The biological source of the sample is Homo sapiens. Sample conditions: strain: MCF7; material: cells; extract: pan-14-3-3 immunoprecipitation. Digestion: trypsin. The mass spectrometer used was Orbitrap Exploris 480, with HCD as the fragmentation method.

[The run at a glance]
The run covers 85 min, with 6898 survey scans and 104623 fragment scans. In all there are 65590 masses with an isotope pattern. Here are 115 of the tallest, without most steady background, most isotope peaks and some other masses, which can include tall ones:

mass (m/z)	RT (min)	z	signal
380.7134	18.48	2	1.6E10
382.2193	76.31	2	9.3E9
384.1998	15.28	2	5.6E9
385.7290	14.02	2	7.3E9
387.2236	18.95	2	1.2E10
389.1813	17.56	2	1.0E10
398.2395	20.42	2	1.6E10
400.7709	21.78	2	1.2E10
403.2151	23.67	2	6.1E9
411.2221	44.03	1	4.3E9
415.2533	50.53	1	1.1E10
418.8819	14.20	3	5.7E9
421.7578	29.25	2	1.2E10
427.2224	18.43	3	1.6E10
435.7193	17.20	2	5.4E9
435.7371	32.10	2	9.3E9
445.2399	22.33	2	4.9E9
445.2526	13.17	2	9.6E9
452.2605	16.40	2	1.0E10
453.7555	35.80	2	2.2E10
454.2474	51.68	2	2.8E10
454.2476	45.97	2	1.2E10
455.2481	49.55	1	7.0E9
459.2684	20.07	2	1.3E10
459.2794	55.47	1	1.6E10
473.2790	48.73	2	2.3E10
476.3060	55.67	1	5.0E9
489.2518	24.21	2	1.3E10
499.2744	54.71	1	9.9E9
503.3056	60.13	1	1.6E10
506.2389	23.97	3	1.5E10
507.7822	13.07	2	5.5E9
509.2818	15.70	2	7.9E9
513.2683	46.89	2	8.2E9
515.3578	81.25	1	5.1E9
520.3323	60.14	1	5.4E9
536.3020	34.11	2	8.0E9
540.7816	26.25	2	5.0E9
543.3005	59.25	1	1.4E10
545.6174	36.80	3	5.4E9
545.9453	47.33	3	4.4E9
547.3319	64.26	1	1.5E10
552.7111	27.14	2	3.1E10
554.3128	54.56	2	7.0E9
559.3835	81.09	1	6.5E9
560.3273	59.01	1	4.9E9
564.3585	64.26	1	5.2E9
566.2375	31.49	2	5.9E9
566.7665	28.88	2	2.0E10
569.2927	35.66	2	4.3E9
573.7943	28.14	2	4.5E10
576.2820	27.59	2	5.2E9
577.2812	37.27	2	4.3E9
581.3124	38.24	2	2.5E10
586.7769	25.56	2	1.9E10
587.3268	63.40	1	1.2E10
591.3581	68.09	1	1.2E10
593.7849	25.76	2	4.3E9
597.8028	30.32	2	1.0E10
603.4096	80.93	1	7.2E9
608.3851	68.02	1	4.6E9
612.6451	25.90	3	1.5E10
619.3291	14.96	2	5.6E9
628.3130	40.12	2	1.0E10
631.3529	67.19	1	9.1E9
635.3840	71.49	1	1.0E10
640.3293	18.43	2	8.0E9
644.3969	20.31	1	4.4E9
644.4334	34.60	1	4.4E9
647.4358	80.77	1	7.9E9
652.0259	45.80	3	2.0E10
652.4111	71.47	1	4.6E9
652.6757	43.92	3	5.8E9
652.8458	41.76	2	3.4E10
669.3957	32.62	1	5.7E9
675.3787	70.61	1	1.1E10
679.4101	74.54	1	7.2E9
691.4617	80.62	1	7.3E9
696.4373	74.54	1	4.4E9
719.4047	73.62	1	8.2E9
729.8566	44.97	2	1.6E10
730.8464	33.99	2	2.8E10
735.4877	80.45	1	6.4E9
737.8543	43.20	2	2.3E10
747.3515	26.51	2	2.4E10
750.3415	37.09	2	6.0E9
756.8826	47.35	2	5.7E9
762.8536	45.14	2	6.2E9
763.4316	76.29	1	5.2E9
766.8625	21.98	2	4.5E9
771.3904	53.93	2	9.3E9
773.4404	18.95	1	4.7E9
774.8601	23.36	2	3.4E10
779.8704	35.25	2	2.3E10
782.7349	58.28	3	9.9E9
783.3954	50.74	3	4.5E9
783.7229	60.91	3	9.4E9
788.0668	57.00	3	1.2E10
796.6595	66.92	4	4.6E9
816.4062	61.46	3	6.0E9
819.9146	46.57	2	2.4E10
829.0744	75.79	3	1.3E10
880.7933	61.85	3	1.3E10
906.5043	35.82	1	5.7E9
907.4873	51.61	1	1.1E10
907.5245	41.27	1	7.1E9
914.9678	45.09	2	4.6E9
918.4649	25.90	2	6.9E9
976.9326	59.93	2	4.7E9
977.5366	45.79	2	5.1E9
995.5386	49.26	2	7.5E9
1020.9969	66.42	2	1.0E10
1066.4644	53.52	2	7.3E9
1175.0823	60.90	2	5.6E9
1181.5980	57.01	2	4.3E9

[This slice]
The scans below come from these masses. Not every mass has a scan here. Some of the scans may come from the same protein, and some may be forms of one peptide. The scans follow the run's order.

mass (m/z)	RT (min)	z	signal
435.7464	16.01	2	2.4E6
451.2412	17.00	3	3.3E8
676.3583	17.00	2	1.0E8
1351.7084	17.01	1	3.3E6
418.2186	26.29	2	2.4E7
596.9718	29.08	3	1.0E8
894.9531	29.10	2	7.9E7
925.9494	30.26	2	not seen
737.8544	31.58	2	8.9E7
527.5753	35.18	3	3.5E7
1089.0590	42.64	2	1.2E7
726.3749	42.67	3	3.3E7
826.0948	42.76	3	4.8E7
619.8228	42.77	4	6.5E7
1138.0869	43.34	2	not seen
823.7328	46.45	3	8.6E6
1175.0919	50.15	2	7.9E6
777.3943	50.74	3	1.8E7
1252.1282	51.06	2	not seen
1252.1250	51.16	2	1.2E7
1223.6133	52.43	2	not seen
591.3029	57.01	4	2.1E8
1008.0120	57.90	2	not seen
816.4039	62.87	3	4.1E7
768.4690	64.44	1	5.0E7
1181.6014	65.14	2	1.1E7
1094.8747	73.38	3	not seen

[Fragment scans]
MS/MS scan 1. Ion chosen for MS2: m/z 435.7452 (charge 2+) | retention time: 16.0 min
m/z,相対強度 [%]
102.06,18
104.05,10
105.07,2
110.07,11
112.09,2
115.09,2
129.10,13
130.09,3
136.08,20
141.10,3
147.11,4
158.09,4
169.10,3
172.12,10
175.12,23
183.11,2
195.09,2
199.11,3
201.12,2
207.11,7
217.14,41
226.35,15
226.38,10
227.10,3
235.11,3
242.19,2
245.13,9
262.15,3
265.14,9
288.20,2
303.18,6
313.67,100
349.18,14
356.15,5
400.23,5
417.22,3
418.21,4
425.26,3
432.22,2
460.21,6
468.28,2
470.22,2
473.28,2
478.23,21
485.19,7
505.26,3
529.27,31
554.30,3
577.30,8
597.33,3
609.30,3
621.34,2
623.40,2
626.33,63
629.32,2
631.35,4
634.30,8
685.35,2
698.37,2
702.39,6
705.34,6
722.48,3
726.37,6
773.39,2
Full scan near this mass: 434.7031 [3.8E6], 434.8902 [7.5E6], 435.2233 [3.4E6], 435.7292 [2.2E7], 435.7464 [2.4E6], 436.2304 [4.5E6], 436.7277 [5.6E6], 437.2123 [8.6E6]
Ions assigned: [(175.12, "y1"), (262.15, "y2"), (631.35, "y6"), (702.39, "y7"), (400.23, "y8²⁺"), (169.10, "b2"), (158.09, "y1-NH3"), (141.10, "a2"), (112.09, "imm R-NH3")]
Suggested sequence: APAANLASR (0.60)
Source protein: Serine/arginine repetitive matrix protein 2 (SRRM2, Q9UQ35), if the peptide is right

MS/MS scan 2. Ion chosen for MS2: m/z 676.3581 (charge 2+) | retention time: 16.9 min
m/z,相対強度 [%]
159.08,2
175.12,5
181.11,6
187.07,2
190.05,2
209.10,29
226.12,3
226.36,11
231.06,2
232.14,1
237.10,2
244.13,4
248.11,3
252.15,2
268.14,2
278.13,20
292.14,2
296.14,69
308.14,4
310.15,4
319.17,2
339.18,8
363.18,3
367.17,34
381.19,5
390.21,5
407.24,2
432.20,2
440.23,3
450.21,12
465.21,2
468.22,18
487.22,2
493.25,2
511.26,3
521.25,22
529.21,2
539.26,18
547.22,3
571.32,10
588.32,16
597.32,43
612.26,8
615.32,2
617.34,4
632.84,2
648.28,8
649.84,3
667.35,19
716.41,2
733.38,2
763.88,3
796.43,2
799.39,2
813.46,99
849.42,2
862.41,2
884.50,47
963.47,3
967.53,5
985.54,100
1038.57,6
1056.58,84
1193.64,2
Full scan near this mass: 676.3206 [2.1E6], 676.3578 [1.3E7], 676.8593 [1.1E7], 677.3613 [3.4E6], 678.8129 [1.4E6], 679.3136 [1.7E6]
Ions assigned: [(175.12, "y1"), (319.17, "y3"), (390.21, "y4"), (617.34, "y6"), (716.41, "y7"), (813.46, "y8"), (407.24, "y8²⁺"), (884.50, "y9"), (985.54, "y10"), (1056.58, "y11"), (1193.64, "y12"), (597.32, "y12²⁺"), (632.84, "y13²⁺"), (159.08, "b2"), (296.14, "b3"), (367.17, "b4"), (468.22, "b5"), (539.26, "b6"), (849.42, "b9"), (796.43, "y8-NH3"), (967.53, "y10-H2O"), (1038.57, "y11-H2O"), (588.32, "y12-H2O²⁺"), (278.13, "b3-H2O"), (450.21, "b5-H2O"), (521.25, "b6-H2O"), (268.14, "a3"), (339.18, "a4"), (440.23, "a5"), (511.26, "a6"), (667.35, "parent-H2O²⁺"), (181.11, "int(AH-CO)"), (209.10, "int(AH)"), (226.12, "int(ATA-H2O)"), (244.13, "int(ATA)"), (292.14, "int(HAT-H2O)"), (310.15, "int(HAT)"), (381.19, "int(AHAT)")]
Suggested sequence: SAHATAPVNIAGSR (0.99)
Source protein: Serine/arginine repetitive matrix protein 2 (SRRM2, Q9UQ35)

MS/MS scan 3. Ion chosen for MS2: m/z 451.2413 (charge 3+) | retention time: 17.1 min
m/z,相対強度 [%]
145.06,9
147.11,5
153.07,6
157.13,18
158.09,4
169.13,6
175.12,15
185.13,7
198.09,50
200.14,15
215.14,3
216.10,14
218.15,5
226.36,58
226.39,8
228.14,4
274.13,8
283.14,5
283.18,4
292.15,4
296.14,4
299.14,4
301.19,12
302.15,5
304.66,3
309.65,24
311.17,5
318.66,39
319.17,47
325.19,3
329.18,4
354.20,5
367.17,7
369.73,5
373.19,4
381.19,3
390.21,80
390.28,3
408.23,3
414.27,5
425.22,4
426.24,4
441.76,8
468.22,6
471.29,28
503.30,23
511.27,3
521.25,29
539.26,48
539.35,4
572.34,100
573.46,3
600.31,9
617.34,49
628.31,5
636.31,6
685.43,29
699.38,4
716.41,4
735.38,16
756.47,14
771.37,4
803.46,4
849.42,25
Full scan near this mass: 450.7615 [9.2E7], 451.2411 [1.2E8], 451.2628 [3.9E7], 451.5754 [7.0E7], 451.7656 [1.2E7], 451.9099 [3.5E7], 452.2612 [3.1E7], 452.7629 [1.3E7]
Same neutral mass as scan 2, in a different charge state and at about the same time. The peaks in common include that scan's b5, b6, b9, y1, y3, y4, y6 and y7.
Ions assigned: [(175.12, "y1"), (319.17, "y3"), (390.21, "y4"), (503.30, "y5"), (617.34, "y6"), (716.41, "y7"), (296.14, "b3"), (367.17, "b4"), (468.22, "b5"), (539.26, "b6"), (636.31, "b7"), (318.66, "b7²⁺"), (735.38, "b8"), (849.42, "b9"), (425.22, "b9²⁺"), (158.09, "y1-NH3"), (302.15, "y3-NH3"), (373.19, "y4-NH3"), (600.31, "y6-NH3"), (699.38, "y7-NH3"), (521.25, "b6-H2O"), (309.65, "b7-H2O²⁺"), (511.27, "a6"), (157.13, "int(IA-CO)"), (185.13, "int(IA)"), (200.14, "int(NI-CO)"), (228.14, "int(NI)"), (311.17, "int(PVN)"), (381.19, "int(AHAT)")]
Suggested sequence: SAHATAPVNIAGSR (0.99)
Source protein: Serine/arginine repetitive matrix protein 2 (SRRM2, Q9UQ35)
Probably co-isolated: GSAITGPVAK/2 at m/z 450.76, with b2 145.06, y1 147.11, b3 216.10, y2 218.15, b4 329.18, y4 414.27, y5 471.29, y6 572.34, y7 685.43, y8 756.47

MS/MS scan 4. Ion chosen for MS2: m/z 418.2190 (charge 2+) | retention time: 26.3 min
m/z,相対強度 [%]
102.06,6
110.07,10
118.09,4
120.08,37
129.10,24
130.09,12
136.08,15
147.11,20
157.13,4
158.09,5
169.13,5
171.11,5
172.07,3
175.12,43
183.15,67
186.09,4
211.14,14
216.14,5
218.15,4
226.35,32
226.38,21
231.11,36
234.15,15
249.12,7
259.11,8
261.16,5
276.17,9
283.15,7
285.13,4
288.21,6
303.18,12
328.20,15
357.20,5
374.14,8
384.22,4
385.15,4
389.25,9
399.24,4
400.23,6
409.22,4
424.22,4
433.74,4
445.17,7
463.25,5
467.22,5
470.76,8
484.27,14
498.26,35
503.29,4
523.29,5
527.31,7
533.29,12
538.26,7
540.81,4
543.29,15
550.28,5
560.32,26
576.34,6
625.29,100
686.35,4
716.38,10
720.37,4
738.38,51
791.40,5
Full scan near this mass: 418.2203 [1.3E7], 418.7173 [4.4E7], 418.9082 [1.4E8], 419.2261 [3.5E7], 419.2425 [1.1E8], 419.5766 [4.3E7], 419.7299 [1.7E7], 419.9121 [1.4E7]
Ions assigned: [(175.12, "y1"), (467.22, "y3"), (538.26, "y4"), (625.29, "y5"), (738.38, "y6"), (211.14, "b2"), (158.09, "y1-NH3"), (720.37, "y6-H2O"), (183.15, "a2"), (409.22, "parent-H2O²⁺"), (102.06, "imm E"), (136.08, "imm Y")]
Suggested sequence: PLSAYER (0.98)
Source protein: Serine/arginine repetitive matrix protein 2 (SRRM2, Q9UQ35)

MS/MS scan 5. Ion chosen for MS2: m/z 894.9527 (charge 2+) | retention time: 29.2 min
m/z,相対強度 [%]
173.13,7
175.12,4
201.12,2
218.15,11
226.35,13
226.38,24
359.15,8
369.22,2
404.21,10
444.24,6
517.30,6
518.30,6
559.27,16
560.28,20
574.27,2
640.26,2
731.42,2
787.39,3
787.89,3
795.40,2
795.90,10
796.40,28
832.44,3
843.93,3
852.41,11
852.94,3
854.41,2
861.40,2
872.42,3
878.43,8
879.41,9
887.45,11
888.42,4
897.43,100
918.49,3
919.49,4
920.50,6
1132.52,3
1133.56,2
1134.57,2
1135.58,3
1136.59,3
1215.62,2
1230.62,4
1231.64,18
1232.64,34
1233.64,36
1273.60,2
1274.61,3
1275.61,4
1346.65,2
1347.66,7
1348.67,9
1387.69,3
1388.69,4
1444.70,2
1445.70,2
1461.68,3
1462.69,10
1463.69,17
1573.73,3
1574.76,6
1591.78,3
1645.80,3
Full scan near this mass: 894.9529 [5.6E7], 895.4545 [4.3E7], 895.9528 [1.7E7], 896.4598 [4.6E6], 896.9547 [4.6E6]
Ions assigned: [(218.15, "y2"), (404.21, "y4"), (517.30, "y5"), (918.49, "y9"), (1230.62, "y12"), (201.12, "b2"), (444.24, "b4"), (559.27, "b5"), (173.13, "a2")]
Suggested sequence: SLKDDPSQSTNVLGEAK (0.90)
Source protein: Immunoglobulin G-binding protein A (spa, P38507, Staphylococcus aureus), a common contaminant

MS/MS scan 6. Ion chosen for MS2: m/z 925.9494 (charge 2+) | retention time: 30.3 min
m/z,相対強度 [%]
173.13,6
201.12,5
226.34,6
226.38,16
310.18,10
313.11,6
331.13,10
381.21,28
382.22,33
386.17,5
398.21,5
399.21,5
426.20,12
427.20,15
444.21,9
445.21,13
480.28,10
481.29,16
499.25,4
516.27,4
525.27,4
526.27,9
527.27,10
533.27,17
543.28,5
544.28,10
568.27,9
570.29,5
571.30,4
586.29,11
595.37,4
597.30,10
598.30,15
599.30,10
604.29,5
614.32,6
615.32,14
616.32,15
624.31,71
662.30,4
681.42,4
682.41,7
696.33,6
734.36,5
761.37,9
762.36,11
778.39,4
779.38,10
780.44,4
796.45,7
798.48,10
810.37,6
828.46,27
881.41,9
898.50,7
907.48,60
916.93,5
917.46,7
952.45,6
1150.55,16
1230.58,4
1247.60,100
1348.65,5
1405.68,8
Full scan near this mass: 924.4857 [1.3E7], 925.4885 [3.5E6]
Ions assigned: [(533.27, "y5"), (696.33, "y6"), (810.37, "y7"), (881.41, "y8"), (952.45, "y9"), (1150.55, "y11"), (1247.60, "y12"), (624.31, "y12²⁺"), (1348.65, "y13"), (1405.68, "y14"), (201.12, "b2"), (604.29, "b7"), (1230.58, "y12-NH3"), (586.29, "b7-H2O"), (173.13, "a2")]
Suggested sequence: SLTGSGTPPTAANYPSSSR (0.99)
Source protein: Serine/arginine repetitive matrix protein 2 (SRRM2, Q9UQ35)

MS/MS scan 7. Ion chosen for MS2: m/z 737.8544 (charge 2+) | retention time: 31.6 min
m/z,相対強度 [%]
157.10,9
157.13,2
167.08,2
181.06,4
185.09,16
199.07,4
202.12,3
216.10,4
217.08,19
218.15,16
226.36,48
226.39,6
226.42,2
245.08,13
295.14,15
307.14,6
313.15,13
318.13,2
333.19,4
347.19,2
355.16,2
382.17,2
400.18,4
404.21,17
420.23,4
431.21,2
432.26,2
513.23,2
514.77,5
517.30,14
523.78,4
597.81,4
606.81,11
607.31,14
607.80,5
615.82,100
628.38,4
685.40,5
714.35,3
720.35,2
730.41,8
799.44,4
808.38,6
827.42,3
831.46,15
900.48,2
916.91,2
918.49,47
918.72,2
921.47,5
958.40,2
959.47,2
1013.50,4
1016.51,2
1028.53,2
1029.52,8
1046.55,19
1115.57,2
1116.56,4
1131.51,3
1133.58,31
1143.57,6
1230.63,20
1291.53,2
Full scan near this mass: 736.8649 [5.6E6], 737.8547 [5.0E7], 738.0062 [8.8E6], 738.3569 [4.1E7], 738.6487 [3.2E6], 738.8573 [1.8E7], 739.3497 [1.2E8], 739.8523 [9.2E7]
Ions assigned: none made
Suggested sequence: no peptide assigned

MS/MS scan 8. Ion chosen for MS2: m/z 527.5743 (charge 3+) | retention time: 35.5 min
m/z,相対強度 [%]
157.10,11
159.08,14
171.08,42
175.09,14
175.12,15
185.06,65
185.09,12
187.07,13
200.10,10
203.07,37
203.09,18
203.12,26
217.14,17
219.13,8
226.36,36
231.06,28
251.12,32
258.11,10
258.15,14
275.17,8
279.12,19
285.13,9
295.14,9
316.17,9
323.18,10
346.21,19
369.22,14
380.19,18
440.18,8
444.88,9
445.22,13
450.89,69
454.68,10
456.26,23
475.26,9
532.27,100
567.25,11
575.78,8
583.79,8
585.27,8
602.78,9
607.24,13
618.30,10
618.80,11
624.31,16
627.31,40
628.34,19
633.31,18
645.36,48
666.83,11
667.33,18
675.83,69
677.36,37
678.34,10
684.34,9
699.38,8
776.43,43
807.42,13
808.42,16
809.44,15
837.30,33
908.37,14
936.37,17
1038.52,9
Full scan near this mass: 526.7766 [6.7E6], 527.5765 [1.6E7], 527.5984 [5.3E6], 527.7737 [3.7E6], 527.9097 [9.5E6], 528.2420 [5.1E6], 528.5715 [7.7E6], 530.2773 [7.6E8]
Ions assigned: none made
Suggested sequence: unassigned

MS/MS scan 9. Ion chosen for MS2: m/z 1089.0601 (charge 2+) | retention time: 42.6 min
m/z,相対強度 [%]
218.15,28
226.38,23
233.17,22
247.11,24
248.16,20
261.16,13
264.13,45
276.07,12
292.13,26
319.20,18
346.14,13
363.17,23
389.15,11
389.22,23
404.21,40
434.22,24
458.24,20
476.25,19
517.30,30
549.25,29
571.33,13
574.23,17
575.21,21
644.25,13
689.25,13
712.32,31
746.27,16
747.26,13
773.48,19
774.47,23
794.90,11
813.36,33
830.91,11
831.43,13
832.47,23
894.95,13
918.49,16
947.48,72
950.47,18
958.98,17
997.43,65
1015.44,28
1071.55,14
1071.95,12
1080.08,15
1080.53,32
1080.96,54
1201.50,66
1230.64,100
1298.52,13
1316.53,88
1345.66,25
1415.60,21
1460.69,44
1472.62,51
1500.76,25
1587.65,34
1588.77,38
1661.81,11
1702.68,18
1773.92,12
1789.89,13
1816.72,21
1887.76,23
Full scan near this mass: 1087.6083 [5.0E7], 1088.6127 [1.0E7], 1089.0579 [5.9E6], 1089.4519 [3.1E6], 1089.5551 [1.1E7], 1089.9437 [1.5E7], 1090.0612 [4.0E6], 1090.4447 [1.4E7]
Against scan 5, the neutral mass is about 388.21 Da heavier. The peaks in common include scan 5's y2, y4, y5, y9 and y12. Moved by the same mass: scan 5's b4 to 832.47 (b7 here), b5 to 947.48 (b8 here).
Ions assigned: [(218.15, "y2"), (404.21, "y4"), (517.30, "y5"), (918.49, "y9"), (1230.64, "y12"), (1345.66, "y13"), (1460.69, "y14"), (1588.77, "y15"), (794.90, "y15²⁺"), (894.95, "y17²⁺"), (958.98, "y18²⁺"), (261.16, "b2"), (389.22, "b3"), (476.25, "b4"), (832.47, "b7"), (947.48, "b8"), (830.91, "b15²⁺"), (1773.92, "b16"), (950.47, "y18-NH3²⁺"), (458.24, "b4-H2O"), (571.33, "b5-H2O"), (233.17, "a2")]
Suggested sequence: FIQSLKDDPSQSTNVLGEAK (0.99)
Source protein: Immunoglobulin G-binding protein A (spa, P38507, Staphylococcus aureus), a common contaminant

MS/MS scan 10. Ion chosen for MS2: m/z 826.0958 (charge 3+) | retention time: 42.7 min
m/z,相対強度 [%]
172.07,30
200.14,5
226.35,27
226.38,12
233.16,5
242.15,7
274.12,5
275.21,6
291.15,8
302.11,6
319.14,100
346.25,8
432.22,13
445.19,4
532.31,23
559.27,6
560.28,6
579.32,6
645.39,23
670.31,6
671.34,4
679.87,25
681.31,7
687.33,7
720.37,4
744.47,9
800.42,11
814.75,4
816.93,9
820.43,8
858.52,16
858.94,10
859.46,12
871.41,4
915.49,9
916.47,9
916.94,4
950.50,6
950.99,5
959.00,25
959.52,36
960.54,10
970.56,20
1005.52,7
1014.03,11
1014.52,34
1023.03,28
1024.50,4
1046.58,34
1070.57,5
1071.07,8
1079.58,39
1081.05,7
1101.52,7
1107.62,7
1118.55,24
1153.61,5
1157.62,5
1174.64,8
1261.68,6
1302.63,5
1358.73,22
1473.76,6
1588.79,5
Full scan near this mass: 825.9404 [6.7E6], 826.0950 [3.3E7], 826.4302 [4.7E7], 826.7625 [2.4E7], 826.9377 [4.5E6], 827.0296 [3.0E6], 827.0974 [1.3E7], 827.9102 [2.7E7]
Ions assigned: [(275.21, "y2"), (346.25, "y3"), (532.31, "y5"), (645.39, "y6"), (744.47, "y7"), (1046.58, "y10"), (1174.64, "y11"), (1261.68, "y12"), (1358.73, "y13"), (679.87, "y13²⁺"), (1473.76, "y14"), (1588.79, "y15"), (858.94, "y16²⁺"), (915.49, "y17²⁺"), (959.00, "y18²⁺"), (1023.03, "y19²⁺"), (1079.58, "y20²⁺"), (172.07, "b2"), (319.14, "b3"), (432.22, "b4"), (560.28, "b5"), (1118.55, "b10"), (1302.63, "b12"), (1157.62, "y11-NH3"), (579.32, "y11-NH3²⁺"), (950.50, "y18-NH3²⁺"), (1014.03, "y19-H2O²⁺"), (1014.52, "y19-NH3²⁺"), (1070.57, "y20-H2O²⁺"), (1071.07, "y20-NH3²⁺"), (302.11, "b3-NH3"), (291.15, "a3"), (820.43, "parent-NH3³⁺"), (200.14, "int(AK)"), (242.15, "int(IQ)")]
Suggested sequence: NGFIQSLKDDPSQSTNVLGEAKK (0.99)
Source protein: Immunoglobulin G-binding protein A (spa, P38507, Staphylococcus aureus), a common contaminant

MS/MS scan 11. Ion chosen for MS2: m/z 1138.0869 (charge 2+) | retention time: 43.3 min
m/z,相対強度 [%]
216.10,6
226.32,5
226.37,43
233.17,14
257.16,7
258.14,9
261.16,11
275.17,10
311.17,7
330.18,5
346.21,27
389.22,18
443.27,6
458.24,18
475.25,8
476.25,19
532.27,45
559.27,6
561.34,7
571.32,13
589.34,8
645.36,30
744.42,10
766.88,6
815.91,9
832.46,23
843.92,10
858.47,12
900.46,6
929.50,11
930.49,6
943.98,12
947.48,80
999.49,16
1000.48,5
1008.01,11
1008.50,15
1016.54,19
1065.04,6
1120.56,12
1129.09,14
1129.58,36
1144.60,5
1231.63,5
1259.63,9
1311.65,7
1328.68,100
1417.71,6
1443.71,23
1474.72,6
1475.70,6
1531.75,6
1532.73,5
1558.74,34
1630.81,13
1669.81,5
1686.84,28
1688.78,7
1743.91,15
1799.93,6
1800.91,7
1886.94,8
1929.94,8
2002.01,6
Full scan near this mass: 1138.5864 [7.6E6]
Ions assigned: [(275.17, "y2"), (346.21, "y3"), (475.25, "y4"), (532.27, "y5"), (645.36, "y6"), (744.42, "y7"), (858.47, "y8"), (929.50, "y9"), (1016.54, "y10"), (1144.60, "y11"), (1231.63, "y12"), (1328.68, "y13"), (1443.71, "y14"), (1558.74, "y15"), (1686.84, "y16"), (843.92, "y16²⁺"), (1799.93, "y17"), (900.46, "y17²⁺"), (1886.94, "y18"), (943.98, "y18²⁺"), (1008.01, "y19²⁺"), (261.16, "b2"), (389.22, "b3"), (476.25, "b4"), (589.34, "b5"), (832.46, "b7"), (947.48, "b8"), (1259.63, "b11"), (1531.75, "b14"), (1630.81, "b15"), (815.91, "b15²⁺"), (1743.91, "b16"), (1800.91, "b17"), (1929.94, "b18"), (1065.04, "b20²⁺"), (257.16, "y2-H2O"), (258.14, "y2-NH3"), (1311.65, "y13-NH3"), (1669.81, "y16-NH3"), (458.24, "b4-H2O"), (571.32, "b5-H2O"), (233.17, "a2"), (561.34, "a5"), (1129.09, "parent-H2O²⁺"), (1129.58, "parent-NH3²⁺"), (216.10, "int(QS)"), (1008.50, "y19²⁺+i")]
Suggested sequence: FIQSLKDDPSQSANVLGEAQK (0.99)
Source protein: Immunoglobulin G-binding protein A (spa, P38507, Staphylococcus aureus), a common contaminant

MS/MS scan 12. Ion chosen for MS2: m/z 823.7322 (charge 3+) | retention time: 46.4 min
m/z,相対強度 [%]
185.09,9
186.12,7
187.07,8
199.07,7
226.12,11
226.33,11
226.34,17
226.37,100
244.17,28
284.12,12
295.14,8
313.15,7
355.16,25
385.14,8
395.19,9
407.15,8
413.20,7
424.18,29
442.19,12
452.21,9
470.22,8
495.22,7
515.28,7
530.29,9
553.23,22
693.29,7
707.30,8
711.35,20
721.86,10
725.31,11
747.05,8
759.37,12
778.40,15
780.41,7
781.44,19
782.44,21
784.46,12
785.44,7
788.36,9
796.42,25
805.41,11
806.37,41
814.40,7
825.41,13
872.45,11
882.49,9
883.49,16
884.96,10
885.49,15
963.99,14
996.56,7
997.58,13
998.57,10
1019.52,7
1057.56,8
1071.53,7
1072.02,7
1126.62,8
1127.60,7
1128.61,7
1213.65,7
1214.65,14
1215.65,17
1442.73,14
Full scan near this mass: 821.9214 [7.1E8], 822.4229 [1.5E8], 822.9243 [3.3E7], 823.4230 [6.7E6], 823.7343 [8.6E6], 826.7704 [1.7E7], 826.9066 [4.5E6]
Ions assigned: [(244.17, "y2"), (530.29, "y5"), (759.37, "y7"), (872.45, "y8"), (1057.56, "y9"), (1442.73, "y13"), (721.86, "y13²⁺"), (778.40, "y14²⁺"), (884.96, "y16²⁺"), (963.99, "y18²⁺"), (1071.53, "y20²⁺"), (747.05, "y21³⁺"), (1019.52, "y19-NH3²⁺")]
Suggested sequence: DDPSQSANVLGEAQK[Carbamidomethyl]LNDSQAPK (0.35)
Source protein: Immunoglobulin G-binding protein A (spa, P38507, Staphylococcus aureus), a common contaminant, if the peptide is right

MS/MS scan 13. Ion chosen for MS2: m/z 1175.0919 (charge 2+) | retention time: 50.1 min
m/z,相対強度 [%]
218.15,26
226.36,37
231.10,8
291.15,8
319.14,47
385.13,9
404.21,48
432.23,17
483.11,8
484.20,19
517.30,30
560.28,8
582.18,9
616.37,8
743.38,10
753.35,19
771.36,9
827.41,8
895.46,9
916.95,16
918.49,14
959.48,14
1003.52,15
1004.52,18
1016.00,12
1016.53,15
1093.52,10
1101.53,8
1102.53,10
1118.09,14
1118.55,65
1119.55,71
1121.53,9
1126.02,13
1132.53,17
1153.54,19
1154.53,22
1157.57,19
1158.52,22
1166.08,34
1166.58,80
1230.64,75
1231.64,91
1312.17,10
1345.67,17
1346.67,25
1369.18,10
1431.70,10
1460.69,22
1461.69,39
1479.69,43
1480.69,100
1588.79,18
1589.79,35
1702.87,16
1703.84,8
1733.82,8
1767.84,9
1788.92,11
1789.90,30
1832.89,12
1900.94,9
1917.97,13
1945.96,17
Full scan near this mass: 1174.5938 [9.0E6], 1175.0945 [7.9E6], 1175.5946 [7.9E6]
Relative to scan 10, the neutral mass is about 127.10 Da lighter. Recurring here: that scan's b3, b4, b5 and b10. Moved by the same mass, divided by the ion's charge: scan 10's y13 to 1231.64 (y12 here), y14 to 1346.67 (y13 here), y15 to 1461.69 (y14 here), y18²⁺ to 895.46 (y17²⁺ here), y19²⁺ to 959.48 (y18²⁺ here).
Ions assigned: [(218.15, "y2"), (404.21, "y4"), (517.30, "y5"), (616.37, "y6"), (918.49, "y9"), (1231.64, "y12"), (1346.67, "y13"), (1461.69, "y14"), (1589.79, "y15"), (1702.87, "y16"), (1789.90, "y17"), (895.46, "y17²⁺"), (1917.97, "y18"), (959.48, "y18²⁺"), (1016.00, "y19²⁺"), (1118.09, "y21²⁺"), (319.14, "b3"), (432.23, "b4"), (560.28, "b5"), (1003.52, "b9"), (1118.55, "b10"), (1431.70, "b13"), (1733.82, "b16"), (1832.89, "b17"), (916.95, "b17²⁺"), (1945.96, "b18"), (1900.94, "y18-NH3"), (743.38, "b7-NH3"), (1101.53, "b10-NH3"), (1093.52, "b21-NH3²⁺"), (291.15, "a3"), (1166.08, "parent-H2O²⁺"), (1166.58, "parent-NH3²⁺"), (1004.52, "b9+i"), (1102.53, "b10-NH3+i"), (1119.55, "b10+i")]
Suggested sequence: NGFIQSLKDDPSQ[Deamidated]STNVLGEAK (0.75)
Source protein: Immunoglobulin G-binding protein A (spa, P38507, Staphylococcus aureus), a common contaminant, if the peptide is right

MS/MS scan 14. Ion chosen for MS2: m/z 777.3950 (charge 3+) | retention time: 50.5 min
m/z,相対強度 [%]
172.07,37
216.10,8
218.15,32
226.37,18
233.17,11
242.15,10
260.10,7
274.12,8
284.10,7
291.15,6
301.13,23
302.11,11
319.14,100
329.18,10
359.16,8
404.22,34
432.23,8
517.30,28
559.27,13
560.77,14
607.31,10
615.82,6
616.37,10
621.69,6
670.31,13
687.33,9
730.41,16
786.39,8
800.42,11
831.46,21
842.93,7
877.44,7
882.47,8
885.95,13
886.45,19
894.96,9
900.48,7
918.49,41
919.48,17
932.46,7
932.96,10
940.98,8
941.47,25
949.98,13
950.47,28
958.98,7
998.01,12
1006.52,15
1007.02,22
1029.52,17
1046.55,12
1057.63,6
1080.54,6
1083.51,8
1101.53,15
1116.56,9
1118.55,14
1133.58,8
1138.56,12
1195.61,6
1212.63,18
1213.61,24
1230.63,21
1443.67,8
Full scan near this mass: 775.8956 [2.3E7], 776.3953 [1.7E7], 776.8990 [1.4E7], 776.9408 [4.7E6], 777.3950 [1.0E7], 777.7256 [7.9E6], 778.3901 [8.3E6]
Ions assigned: [(218.15, "y2"), (404.22, "y4"), (517.30, "y5"), (616.37, "y6"), (730.41, "y7"), (831.46, "y8"), (918.49, "y9"), (1046.55, "y10"), (1133.58, "y11"), (1230.63, "y12"), (615.82, "y12²⁺"), (885.95, "y17²⁺"), (949.98, "y18²⁺"), (1006.52, "y19²⁺"), (172.07, "b2"), (319.14, "b3"), (432.23, "b4"), (329.18, "y3-H2O"), (900.48, "y9-H2O"), (1029.52, "y10-NH3"), (1116.56, "y11-NH3"), (1212.63, "y12-H2O"), (1213.61, "y12-NH3"), (607.31, "y12-NH3²⁺"), (1443.67, "y14-NH3"), (786.39, "y15-NH3²⁺"), (842.93, "y16-NH3²⁺"), (877.44, "y17-NH3²⁺"), (940.98, "y18-H2O²⁺"), (941.47, "y18-NH3²⁺"), (998.01, "y19-NH3²⁺"), (301.13, "b3-H2O"), (302.11, "b3-NH3"), (1083.51, "b10-NH3"), (291.15, "a3"), (216.10, "int(SQ)"), (242.15, "int(IQ)"), (359.16, "int(KDD)"), (886.45, "y17²⁺+i"), (950.47, "y18²⁺+i"), (1007.02, "y19²⁺+i")]
Suggested sequence: NGFIQS[Dehydrated]LKDDPSQSTNVLGEAK (0.35) / NGFIQSLKDD[Dehydrated]PSQSTNVLGEAK (0.25) / NGFIQSLKD[Dehydrated]DPSQSTNVLGEAK (0.25)
Positional isomers that this scan does not fully resolve.
Source protein: Immunoglobulin G-binding protein A (spa, P38507, Staphylococcus aureus), a common contaminant

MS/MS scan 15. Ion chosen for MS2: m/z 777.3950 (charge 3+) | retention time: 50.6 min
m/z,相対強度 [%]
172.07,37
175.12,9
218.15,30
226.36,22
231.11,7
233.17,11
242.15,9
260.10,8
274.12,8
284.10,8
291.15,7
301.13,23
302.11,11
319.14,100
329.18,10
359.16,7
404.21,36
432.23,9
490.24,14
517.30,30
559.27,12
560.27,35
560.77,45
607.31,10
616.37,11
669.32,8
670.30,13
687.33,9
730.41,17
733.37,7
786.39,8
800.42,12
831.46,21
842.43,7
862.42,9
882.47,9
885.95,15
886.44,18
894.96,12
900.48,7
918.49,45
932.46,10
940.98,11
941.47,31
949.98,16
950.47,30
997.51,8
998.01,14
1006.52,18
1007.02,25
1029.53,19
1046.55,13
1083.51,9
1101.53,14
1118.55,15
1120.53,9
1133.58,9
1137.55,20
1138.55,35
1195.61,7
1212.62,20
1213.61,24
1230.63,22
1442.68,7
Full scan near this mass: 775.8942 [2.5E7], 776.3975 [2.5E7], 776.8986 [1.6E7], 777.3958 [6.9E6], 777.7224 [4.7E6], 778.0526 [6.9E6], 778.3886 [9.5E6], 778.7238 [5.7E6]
Ions assigned: [(218.15, "y2"), (404.21, "y4"), (517.30, "y5"), (616.37, "y6"), (730.41, "y7"), (831.46, "y8"), (918.49, "y9"), (1046.55, "y10"), (1133.58, "y11"), (1230.63, "y12"), (1442.68, "y14"), (842.43, "y16²⁺"), (885.95, "y17²⁺"), (949.98, "y18²⁺"), (1006.52, "y19²⁺"), (172.07, "b2"), (319.14, "b3"), (432.23, "b4"), (329.18, "y3-H2O"), (900.48, "y9-H2O"), (1029.53, "y10-NH3"), (1212.62, "y12-H2O"), (1213.61, "y12-NH3"), (607.31, "y12-NH3²⁺"), (940.98, "y18-H2O²⁺"), (941.47, "y18-NH3²⁺"), (997.51, "y19-H2O²⁺"), (998.01, "y19-NH3²⁺"), (301.13, "b3-H2O"), (302.11, "b3-NH3"), (1083.51, "b10-NH3"), (291.15, "a3"), (242.15, "int(IQ)"), (886.44, "y17²⁺+i"), (950.47, "y18²⁺+i"), (1007.02, "y19²⁺+i")]
Suggested sequence: NGFIQSLKD[Dehydrated]DPSQSTNVLGEAK (0.25) / NGFIQSLKDD[Dehydrated]PSQSTNVLGEAK (0.25) / NGFIQSLKDDPS[Dehydrated]QSTNVLGEAK (0.25)
Positional isomers that this scan does not fully resolve.
Source protein: Immunoglobulin G-binding protein A (spa, P38507, Staphylococcus aureus), a common contaminant, if the peptide is right

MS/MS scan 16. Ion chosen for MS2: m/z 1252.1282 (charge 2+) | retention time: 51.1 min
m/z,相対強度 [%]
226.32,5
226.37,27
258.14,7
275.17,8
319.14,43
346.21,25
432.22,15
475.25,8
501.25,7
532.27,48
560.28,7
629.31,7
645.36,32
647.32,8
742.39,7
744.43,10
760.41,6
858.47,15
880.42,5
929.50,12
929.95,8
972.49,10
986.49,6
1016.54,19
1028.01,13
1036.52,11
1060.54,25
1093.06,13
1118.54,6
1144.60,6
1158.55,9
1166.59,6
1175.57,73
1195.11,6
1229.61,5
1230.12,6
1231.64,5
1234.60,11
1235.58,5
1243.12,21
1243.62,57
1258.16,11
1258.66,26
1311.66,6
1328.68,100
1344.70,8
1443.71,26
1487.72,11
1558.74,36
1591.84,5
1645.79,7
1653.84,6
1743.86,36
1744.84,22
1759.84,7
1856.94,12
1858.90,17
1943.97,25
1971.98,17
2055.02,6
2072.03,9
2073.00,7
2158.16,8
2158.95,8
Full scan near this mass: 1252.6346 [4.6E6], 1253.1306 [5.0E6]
Compared with scan 11, this peptide measures about 228.08 Da heavier. Recurring here: scan 11's y8, y9, y10, y11, y12, y13, y14 and y15. Moved by the same mass: scan 11's b7 to 1060.54 (b9 here), b8 to 1175.57 (b10 here), b11 to 1487.72 (b13 here), b14 to 1759.84 (b16 here), b15 to 1858.90 (b17 here).
Ions assigned: [(275.17, "y2"), (346.21, "y3"), (475.25, "y4"), (532.27, "y5"), (645.36, "y6"), (744.43, "y7"), (858.47, "y8"), (929.50, "y9"), (1016.54, "y10"), (1144.60, "y11"), (1231.64, "y12"), (1328.68, "y13"), (1443.71, "y14"), (1558.74, "y15"), (1743.86, "y16"), (1856.94, "y17"), (1943.97, "y18"), (972.49, "y18²⁺"), (2072.03, "y19"), (1036.52, "y19²⁺"), (1093.06, "y20²⁺"), (1166.59, "y21²⁺"), (1195.11, "y22²⁺"), (319.14, "b3"), (432.22, "b4"), (560.28, "b5"), (647.32, "b6"), (760.41, "b7"), (1060.54, "b9"), (1175.57, "b10"), (1487.72, "b13"), (1645.79, "b15"), (1759.84, "b16"), (880.42, "b16²⁺"), (1858.90, "b17"), (929.95, "b17²⁺"), (1971.98, "b18"), (986.49, "b18²⁺"), (258.14, "y2-NH3"), (1311.66, "y13-NH3"), (2055.02, "y19-NH3"), (1028.01, "y19-NH3²⁺"), (629.31, "b6-H2O"), (742.39, "b7-H2O"), (1158.55, "b10-NH3"), (1243.12, "parent-H2O²⁺"), (1243.62, "parent-NH3²⁺")]
Suggested sequence: NGFIQSLK[Carbamidomethyl]DDPSQSANVLGEAQK (0.90)
Source protein: Immunoglobulin G-binding protein A (spa, P38507, Staphylococcus aureus), a common contaminant

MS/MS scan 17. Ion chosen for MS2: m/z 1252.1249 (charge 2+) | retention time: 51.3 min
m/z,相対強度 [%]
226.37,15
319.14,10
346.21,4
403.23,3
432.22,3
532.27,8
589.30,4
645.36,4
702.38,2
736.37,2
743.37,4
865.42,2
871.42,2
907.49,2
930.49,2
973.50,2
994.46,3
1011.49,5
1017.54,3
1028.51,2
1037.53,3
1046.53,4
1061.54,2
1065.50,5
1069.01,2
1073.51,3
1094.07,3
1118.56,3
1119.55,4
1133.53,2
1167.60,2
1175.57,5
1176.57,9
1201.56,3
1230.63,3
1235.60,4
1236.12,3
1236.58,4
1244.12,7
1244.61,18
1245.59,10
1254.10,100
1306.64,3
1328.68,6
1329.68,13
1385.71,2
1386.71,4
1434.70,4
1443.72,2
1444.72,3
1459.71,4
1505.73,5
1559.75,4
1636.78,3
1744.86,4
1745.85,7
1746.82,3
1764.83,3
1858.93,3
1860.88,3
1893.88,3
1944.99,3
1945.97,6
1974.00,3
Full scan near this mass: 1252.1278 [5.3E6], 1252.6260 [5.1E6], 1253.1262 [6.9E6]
Ions assigned: [(346.21, "y3"), (532.27, "y5"), (645.36, "y6"), (1328.68, "y13"), (1443.72, "y14"), (319.14, "b3"), (432.22, "b4"), (1175.57, "b10"), (743.37, "b7-NH3"), (871.42, "b16-H2O²⁺"), (1444.72, "y14+i")]
Suggested sequence: NGFIQSLK[Carbamidomethyl]DDPSQSANVLGEAQK (0.35)
Source protein: Immunoglobulin G-binding protein A (spa, P38507, Staphylococcus aureus), a common contaminant, if the peptide is right

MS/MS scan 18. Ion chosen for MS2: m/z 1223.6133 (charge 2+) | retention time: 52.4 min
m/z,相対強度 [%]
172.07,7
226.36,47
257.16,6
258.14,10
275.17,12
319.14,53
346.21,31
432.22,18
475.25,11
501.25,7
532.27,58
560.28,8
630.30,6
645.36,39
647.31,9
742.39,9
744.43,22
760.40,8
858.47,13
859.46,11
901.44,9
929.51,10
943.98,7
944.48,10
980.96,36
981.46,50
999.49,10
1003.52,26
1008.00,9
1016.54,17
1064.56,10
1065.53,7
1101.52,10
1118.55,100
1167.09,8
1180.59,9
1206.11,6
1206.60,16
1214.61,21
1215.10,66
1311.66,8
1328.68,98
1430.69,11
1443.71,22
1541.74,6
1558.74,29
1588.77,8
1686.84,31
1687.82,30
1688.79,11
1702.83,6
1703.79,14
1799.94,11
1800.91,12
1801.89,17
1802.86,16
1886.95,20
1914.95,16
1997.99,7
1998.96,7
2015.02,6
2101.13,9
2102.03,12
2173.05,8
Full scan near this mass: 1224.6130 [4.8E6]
Compared with scan 16, this peptide measures about 57.03 Da lighter. Recurring here: that scan's y6, y7, y8, y9, y10, y13, y14 and y15. Shifted by that mass: that scan's b9 to 1003.52, b10 to 1118.55, b13 to 1430.69, b15 to 1588.77, b17 to 1801.89.
Ions assigned: [(275.17, "y2"), (346.21, "y3"), (475.25, "y4"), (532.27, "y5"), (645.36, "y6"), (744.43, "y7"), (858.47, "y8"), (929.51, "y9"), (1016.54, "y10"), (1328.68, "y13"), (1443.71, "y14"), (1558.74, "y15"), (1686.84, "y16"), (1799.94, "y17"), (1886.95, "y18"), (943.98, "y18²⁺"), (2015.02, "y19"), (1008.00, "y19²⁺"), (1064.56, "y20²⁺"), (172.07, "b2"), (319.14, "b3"), (432.22, "b4"), (560.28, "b5"), (647.31, "b6"), (760.40, "b7"), (1003.52, "b9"), (1118.55, "b10"), (1430.69, "b13"), (1588.77, "b15"), (1801.89, "b17"), (901.44, "b17²⁺"), (1914.95, "b18"), (257.16, "y2-H2O"), (258.14, "y2-NH3"), (1311.66, "y13-NH3"), (1997.99, "y19-NH3"), (742.39, "b7-H2O"), (1101.52, "b10-NH3"), (1214.61, "parent-H2O²⁺"), (1215.10, "parent-NH3²⁺"), (944.48, "y18²⁺+i")]
Suggested sequence: NGFIQSLKDDPSQSANVLGEAQK (0.99)
Source protein: Immunoglobulin G-binding protein A (spa, P38507, Staphylococcus aureus), a common contaminant

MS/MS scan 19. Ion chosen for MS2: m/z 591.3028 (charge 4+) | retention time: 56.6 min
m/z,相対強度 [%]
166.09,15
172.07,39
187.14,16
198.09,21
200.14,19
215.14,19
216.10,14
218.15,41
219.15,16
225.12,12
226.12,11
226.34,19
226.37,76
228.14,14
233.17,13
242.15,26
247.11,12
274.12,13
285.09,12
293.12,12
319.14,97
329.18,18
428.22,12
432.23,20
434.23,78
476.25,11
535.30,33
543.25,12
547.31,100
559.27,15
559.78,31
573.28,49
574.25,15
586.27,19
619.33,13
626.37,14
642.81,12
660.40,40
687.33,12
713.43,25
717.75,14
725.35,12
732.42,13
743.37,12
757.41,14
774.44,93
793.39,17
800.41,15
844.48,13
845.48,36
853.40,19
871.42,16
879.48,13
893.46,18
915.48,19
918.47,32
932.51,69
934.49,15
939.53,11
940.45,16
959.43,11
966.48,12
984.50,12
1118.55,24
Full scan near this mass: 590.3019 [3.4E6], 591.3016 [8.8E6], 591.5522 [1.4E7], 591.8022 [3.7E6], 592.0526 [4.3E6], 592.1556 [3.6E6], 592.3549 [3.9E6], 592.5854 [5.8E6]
Ions assigned: [(218.15, "y2"), (845.48, "y8"), (932.51, "y9"), (172.07, "b2"), (319.14, "b3"), (432.23, "b4"), (1118.55, "b10"), (559.78, "b10²⁺"), (200.14, "y2-H2O"), (915.48, "y9-NH3"), (793.39, "y15-NH3²⁺"), (893.46, "y17-NH3²⁺"), (642.81, "b12-H2O²⁺"), (329.18, "int(IQS)"), (476.25, "int(FIQS)")]
Suggested sequence: NGFIQSLKDDPSQSTNVLGE[Methyl]AK (0.30)
Source protein: Immunoglobulin G-binding protein A (spa, P38507, Staphylococcus aureus), a common contaminant, if the peptide is right

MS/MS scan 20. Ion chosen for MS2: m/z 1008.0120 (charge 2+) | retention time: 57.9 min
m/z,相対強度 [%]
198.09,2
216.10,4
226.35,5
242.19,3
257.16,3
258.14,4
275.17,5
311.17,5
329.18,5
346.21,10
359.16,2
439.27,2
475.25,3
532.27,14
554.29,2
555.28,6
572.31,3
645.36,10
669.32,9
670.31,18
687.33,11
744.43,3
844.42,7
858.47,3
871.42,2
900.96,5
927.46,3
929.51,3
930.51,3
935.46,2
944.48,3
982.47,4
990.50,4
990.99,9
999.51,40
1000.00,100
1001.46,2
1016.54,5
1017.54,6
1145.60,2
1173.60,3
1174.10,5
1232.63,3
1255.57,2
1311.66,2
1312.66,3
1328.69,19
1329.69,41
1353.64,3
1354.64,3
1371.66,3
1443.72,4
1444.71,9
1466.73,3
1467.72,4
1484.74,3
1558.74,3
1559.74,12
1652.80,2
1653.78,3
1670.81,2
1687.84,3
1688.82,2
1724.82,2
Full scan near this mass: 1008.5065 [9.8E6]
Relative to scan 11, this peptide measures about 260.15 Da lighter. Recurring here: scan 11's y6, y7, y8, y9, y10, y13, y14 and y15. Shifted by that mass: scan 11's b4 to 216.10 (b2 here), b5 to 329.18 (b3 here), b7 to 572.31 (b5 here), b8 to 687.33 (b6 here).
Ions assigned: [(275.17, "y2"), (346.21, "y3"), (475.25, "y4"), (532.27, "y5"), (645.36, "y6"), (744.43, "y7"), (858.47, "y8"), (929.51, "y9"), (1016.54, "y10"), (1328.69, "y13"), (1443.72, "y14"), (1558.74, "y15"), (216.10, "b2"), (329.18, "b3"), (572.31, "b5"), (687.33, "b6"), (871.42, "b8"), (257.16, "y2-H2O"), (258.14, "y2-NH3"), (1311.66, "y13-NH3"), (935.46, "y18-NH3²⁺"), (198.09, "b2-H2O"), (311.17, "b3-H2O"), (439.27, "b4-H2O"), (554.29, "b5-H2O"), (555.28, "b5-NH3"), (669.32, "b6-H2O"), (670.31, "b6-NH3"), (1353.64, "b13-NH3"), (242.19, "int(LK)"), (359.16, "int(KDD)"), (930.51, "y9+i"), (1017.54, "y10+i"), (1312.66, "y13-NH3+i"), (1354.64, "b13-NH3+i")]
Suggested sequence: QSLKDDPSQSANVLGEAQK (0.99)
Source protein: Immunoglobulin G-binding protein A (spa, P38507, Staphylococcus aureus), a common contaminant

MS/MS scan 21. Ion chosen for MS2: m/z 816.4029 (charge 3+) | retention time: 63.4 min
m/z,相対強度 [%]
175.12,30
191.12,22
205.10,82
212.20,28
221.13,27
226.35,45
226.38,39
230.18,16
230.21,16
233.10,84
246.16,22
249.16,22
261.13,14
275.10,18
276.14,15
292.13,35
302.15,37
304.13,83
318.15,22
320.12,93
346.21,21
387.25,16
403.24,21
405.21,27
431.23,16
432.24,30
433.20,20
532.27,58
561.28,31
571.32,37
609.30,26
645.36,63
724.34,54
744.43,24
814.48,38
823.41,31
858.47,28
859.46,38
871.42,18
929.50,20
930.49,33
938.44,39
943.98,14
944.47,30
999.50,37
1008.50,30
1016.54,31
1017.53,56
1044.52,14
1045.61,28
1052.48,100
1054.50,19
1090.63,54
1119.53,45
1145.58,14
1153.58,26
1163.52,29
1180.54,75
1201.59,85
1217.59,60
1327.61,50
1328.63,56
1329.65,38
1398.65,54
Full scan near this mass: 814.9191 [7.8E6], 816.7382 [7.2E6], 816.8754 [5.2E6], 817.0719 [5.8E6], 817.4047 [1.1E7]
Relative to scan 18, this peptide measures about 0.97 Da heavier. The peaks in common include that scan's y3, y5, y6, y7, y8, y9, y10 and y18²⁺. Moved by the same mass: that scan's b3 to 320.12, b4 to 433.20, b10 to 1119.53.
Ions assigned: [(346.21, "y3"), (532.27, "y5"), (645.36, "y6"), (744.43, "y7"), (858.47, "y8"), (929.50, "y9"), (1016.54, "y10"), (943.98, "y18²⁺"), (320.12, "b3"), (433.20, "b4"), (561.28, "b5"), (1119.53, "b10"), (292.13, "a3"), (405.21, "a4")]
Suggested sequence: N[Deamidated]GFIQSLKDDPSQSANVLGEAQK (0.98)
Source protein: Immunoglobulin G-binding protein A (spa, P38507, Staphylococcus aureus), a common contaminant

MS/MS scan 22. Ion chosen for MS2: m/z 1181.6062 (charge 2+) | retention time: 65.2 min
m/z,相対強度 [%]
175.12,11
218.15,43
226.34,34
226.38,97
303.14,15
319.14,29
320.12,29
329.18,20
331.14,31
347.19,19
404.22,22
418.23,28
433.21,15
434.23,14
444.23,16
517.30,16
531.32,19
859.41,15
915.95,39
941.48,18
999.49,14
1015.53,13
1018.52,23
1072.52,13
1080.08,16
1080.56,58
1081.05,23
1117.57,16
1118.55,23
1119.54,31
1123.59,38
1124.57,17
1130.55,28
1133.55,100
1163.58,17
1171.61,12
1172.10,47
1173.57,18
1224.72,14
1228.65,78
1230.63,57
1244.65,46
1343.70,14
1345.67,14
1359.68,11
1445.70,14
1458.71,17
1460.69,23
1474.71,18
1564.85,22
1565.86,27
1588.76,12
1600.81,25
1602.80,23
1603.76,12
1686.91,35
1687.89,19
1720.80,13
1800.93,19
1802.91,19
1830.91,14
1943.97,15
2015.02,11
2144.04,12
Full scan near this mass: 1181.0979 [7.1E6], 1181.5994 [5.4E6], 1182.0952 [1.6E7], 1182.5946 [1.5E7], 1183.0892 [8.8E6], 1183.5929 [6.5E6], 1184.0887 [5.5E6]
Ions assigned: none made
Suggested sequence: no confident match

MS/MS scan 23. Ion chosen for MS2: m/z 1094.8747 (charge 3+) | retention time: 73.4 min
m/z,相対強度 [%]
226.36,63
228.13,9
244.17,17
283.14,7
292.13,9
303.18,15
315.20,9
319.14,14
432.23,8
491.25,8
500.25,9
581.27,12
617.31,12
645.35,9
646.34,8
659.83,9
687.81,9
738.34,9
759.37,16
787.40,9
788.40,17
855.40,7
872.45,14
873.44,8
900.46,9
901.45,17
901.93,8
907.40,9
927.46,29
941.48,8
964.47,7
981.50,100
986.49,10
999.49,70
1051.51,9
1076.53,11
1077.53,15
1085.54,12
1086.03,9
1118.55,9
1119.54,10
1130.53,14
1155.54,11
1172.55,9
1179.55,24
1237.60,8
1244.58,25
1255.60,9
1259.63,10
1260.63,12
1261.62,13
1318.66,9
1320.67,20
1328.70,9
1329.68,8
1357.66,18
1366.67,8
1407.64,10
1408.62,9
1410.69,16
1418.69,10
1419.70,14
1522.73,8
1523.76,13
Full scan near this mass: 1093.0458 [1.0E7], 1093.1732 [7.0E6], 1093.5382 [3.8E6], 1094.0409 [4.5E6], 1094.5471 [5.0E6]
Ions assigned: [(244.17, "y2"), (315.20, "y3"), (759.37, "y7"), (872.45, "y8"), (1328.70, "y12"), (1318.66, "y25²⁺"), (319.14, "b3"), (432.23, "b4"), (1118.55, "b10"), (986.49, "b9-NH3"), (1119.54, "b10+i")]
Suggested sequence: NGFIQSLKDDPSQSAN[Ammonia-loss]VLGEAQKLNDSQAPK (0.15) / NGFIQSLKDDPSQSANVLGEAQ[Ammonia-loss]KLNDSQAPK (0.10) / NGFIQSLKDDPSQ[Ammonia-loss]SANVLGEAQKLNDSQAPK (0.10)
Positional isomers that this scan does not fully resolve.
Source protein: Immunoglobulin G-binding protein A (spa, P38507, Staphylococcus aureus), a common contaminant, if the peptide is right

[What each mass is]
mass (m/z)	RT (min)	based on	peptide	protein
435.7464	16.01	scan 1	APAANLASR (uncertain)	SRRM2, if the peptide is right
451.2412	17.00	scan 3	SAHATAPVNIAGSR	SRRM2
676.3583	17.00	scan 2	SAHATAPVNIAGSR	SRRM2
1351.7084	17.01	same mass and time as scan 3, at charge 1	SAHATAPVNIAGSR	SRRM2
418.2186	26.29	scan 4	PLSAYER	SRRM2
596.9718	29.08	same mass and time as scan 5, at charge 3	SLKDDPSQSTNVLGEAK	spa of Staphylococcus aureus, a contaminant
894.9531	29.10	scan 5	SLKDDPSQSTNVLGEAK	spa of Staphylococcus aureus, a contaminant
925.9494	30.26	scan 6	SLTGSGTPPTAANYPSSSR	SRRM2
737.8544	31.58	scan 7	unknown	-
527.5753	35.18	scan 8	unknown	-
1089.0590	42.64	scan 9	FIQSLKDDPSQSTNVLGEAK	spa of Staphylococcus aureus, a contaminant
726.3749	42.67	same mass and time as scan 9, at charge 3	FIQSLKDDPSQSTNVLGEAK	spa of Staphylococcus aureus, a contaminant
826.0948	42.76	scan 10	NGFIQSLKDDPSQSTNVLGEAKK	spa of Staphylococcus aureus, a contaminant
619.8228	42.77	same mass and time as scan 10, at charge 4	NGFIQSLKDDPSQSTNVLGEAKK	spa of Staphylococcus aureus, a contaminant
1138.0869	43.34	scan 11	FIQSLKDDPSQSANVLGEAQK	spa of Staphylococcus aureus, a contaminant
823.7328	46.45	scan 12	DDPSQSANVLGEAQK[Carbamidomethyl]LNDSQAPK (only a guess)	spa of Staphylococcus aureus, a contaminant, if the peptide is right
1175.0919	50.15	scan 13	NGFIQSLKDDPSQ[Deamidated]STNVLGEAK (uncertain)	spa of Staphylococcus aureus, a contaminant, if the peptide is right
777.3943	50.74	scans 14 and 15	NGFIQS[Dehydrated]LKDDPSQSTNVLGEAK (site uncertain)	spa of Staphylococcus aureus, a contaminant
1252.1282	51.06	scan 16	NGFIQSLK[Carbamidomethyl]DDPSQSANVLGEAQK	spa of Staphylococcus aureus, a contaminant
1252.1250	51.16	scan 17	NGFIQSLK[Carbamidomethyl]DDPSQSANVLGEAQK (only a guess)	spa of Staphylococcus aureus, a contaminant, if the peptide is right
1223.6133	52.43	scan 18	NGFIQSLKDDPSQSANVLGEAQK	spa of Staphylococcus aureus, a contaminant
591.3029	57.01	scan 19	NGFIQSLKDDPSQSTNVLGE[Methyl]AK (only a guess)	spa of Staphylococcus aureus, a contaminant, if the peptide is right
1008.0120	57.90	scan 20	QSLKDDPSQSANVLGEAQK	spa of Staphylococcus aureus, a contaminant
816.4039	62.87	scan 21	N[Deamidated]GFIQSLKDDPSQSANVLGEAQK	spa of Staphylococcus aureus, a contaminant
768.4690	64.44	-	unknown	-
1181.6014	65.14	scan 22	unknown	-
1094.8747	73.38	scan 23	NGFIQSLKDDPSQSAN[Ammonia-loss]VLGEAQKLNDSQAPK (only a guess)	spa of Staphylococcus aureus, a contaminant, if the peptide is right

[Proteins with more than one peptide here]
- Scans 2, 3, 4 and 6: 3 peptides of Serine/arginine repetitive matrix protein 2 (SRRM2, Q9UQ35). These scans cover residues 2310-2328, 2343-2356 and 2386-2392 of its 2752 residues. Scan 1 may belong here too.
- Scans 5, 9, 10, 11, 14, 16, 18, 20 and 21: 7 peptides of Immunoglobulin G-binding protein A (spa, P38507, Staphylococcus aureus), a common contaminant. These scans cover residues 62-84 and 123-145 of its 508 residues. Scans 12, 13, 15, 17, 19 and 23 may belong here too.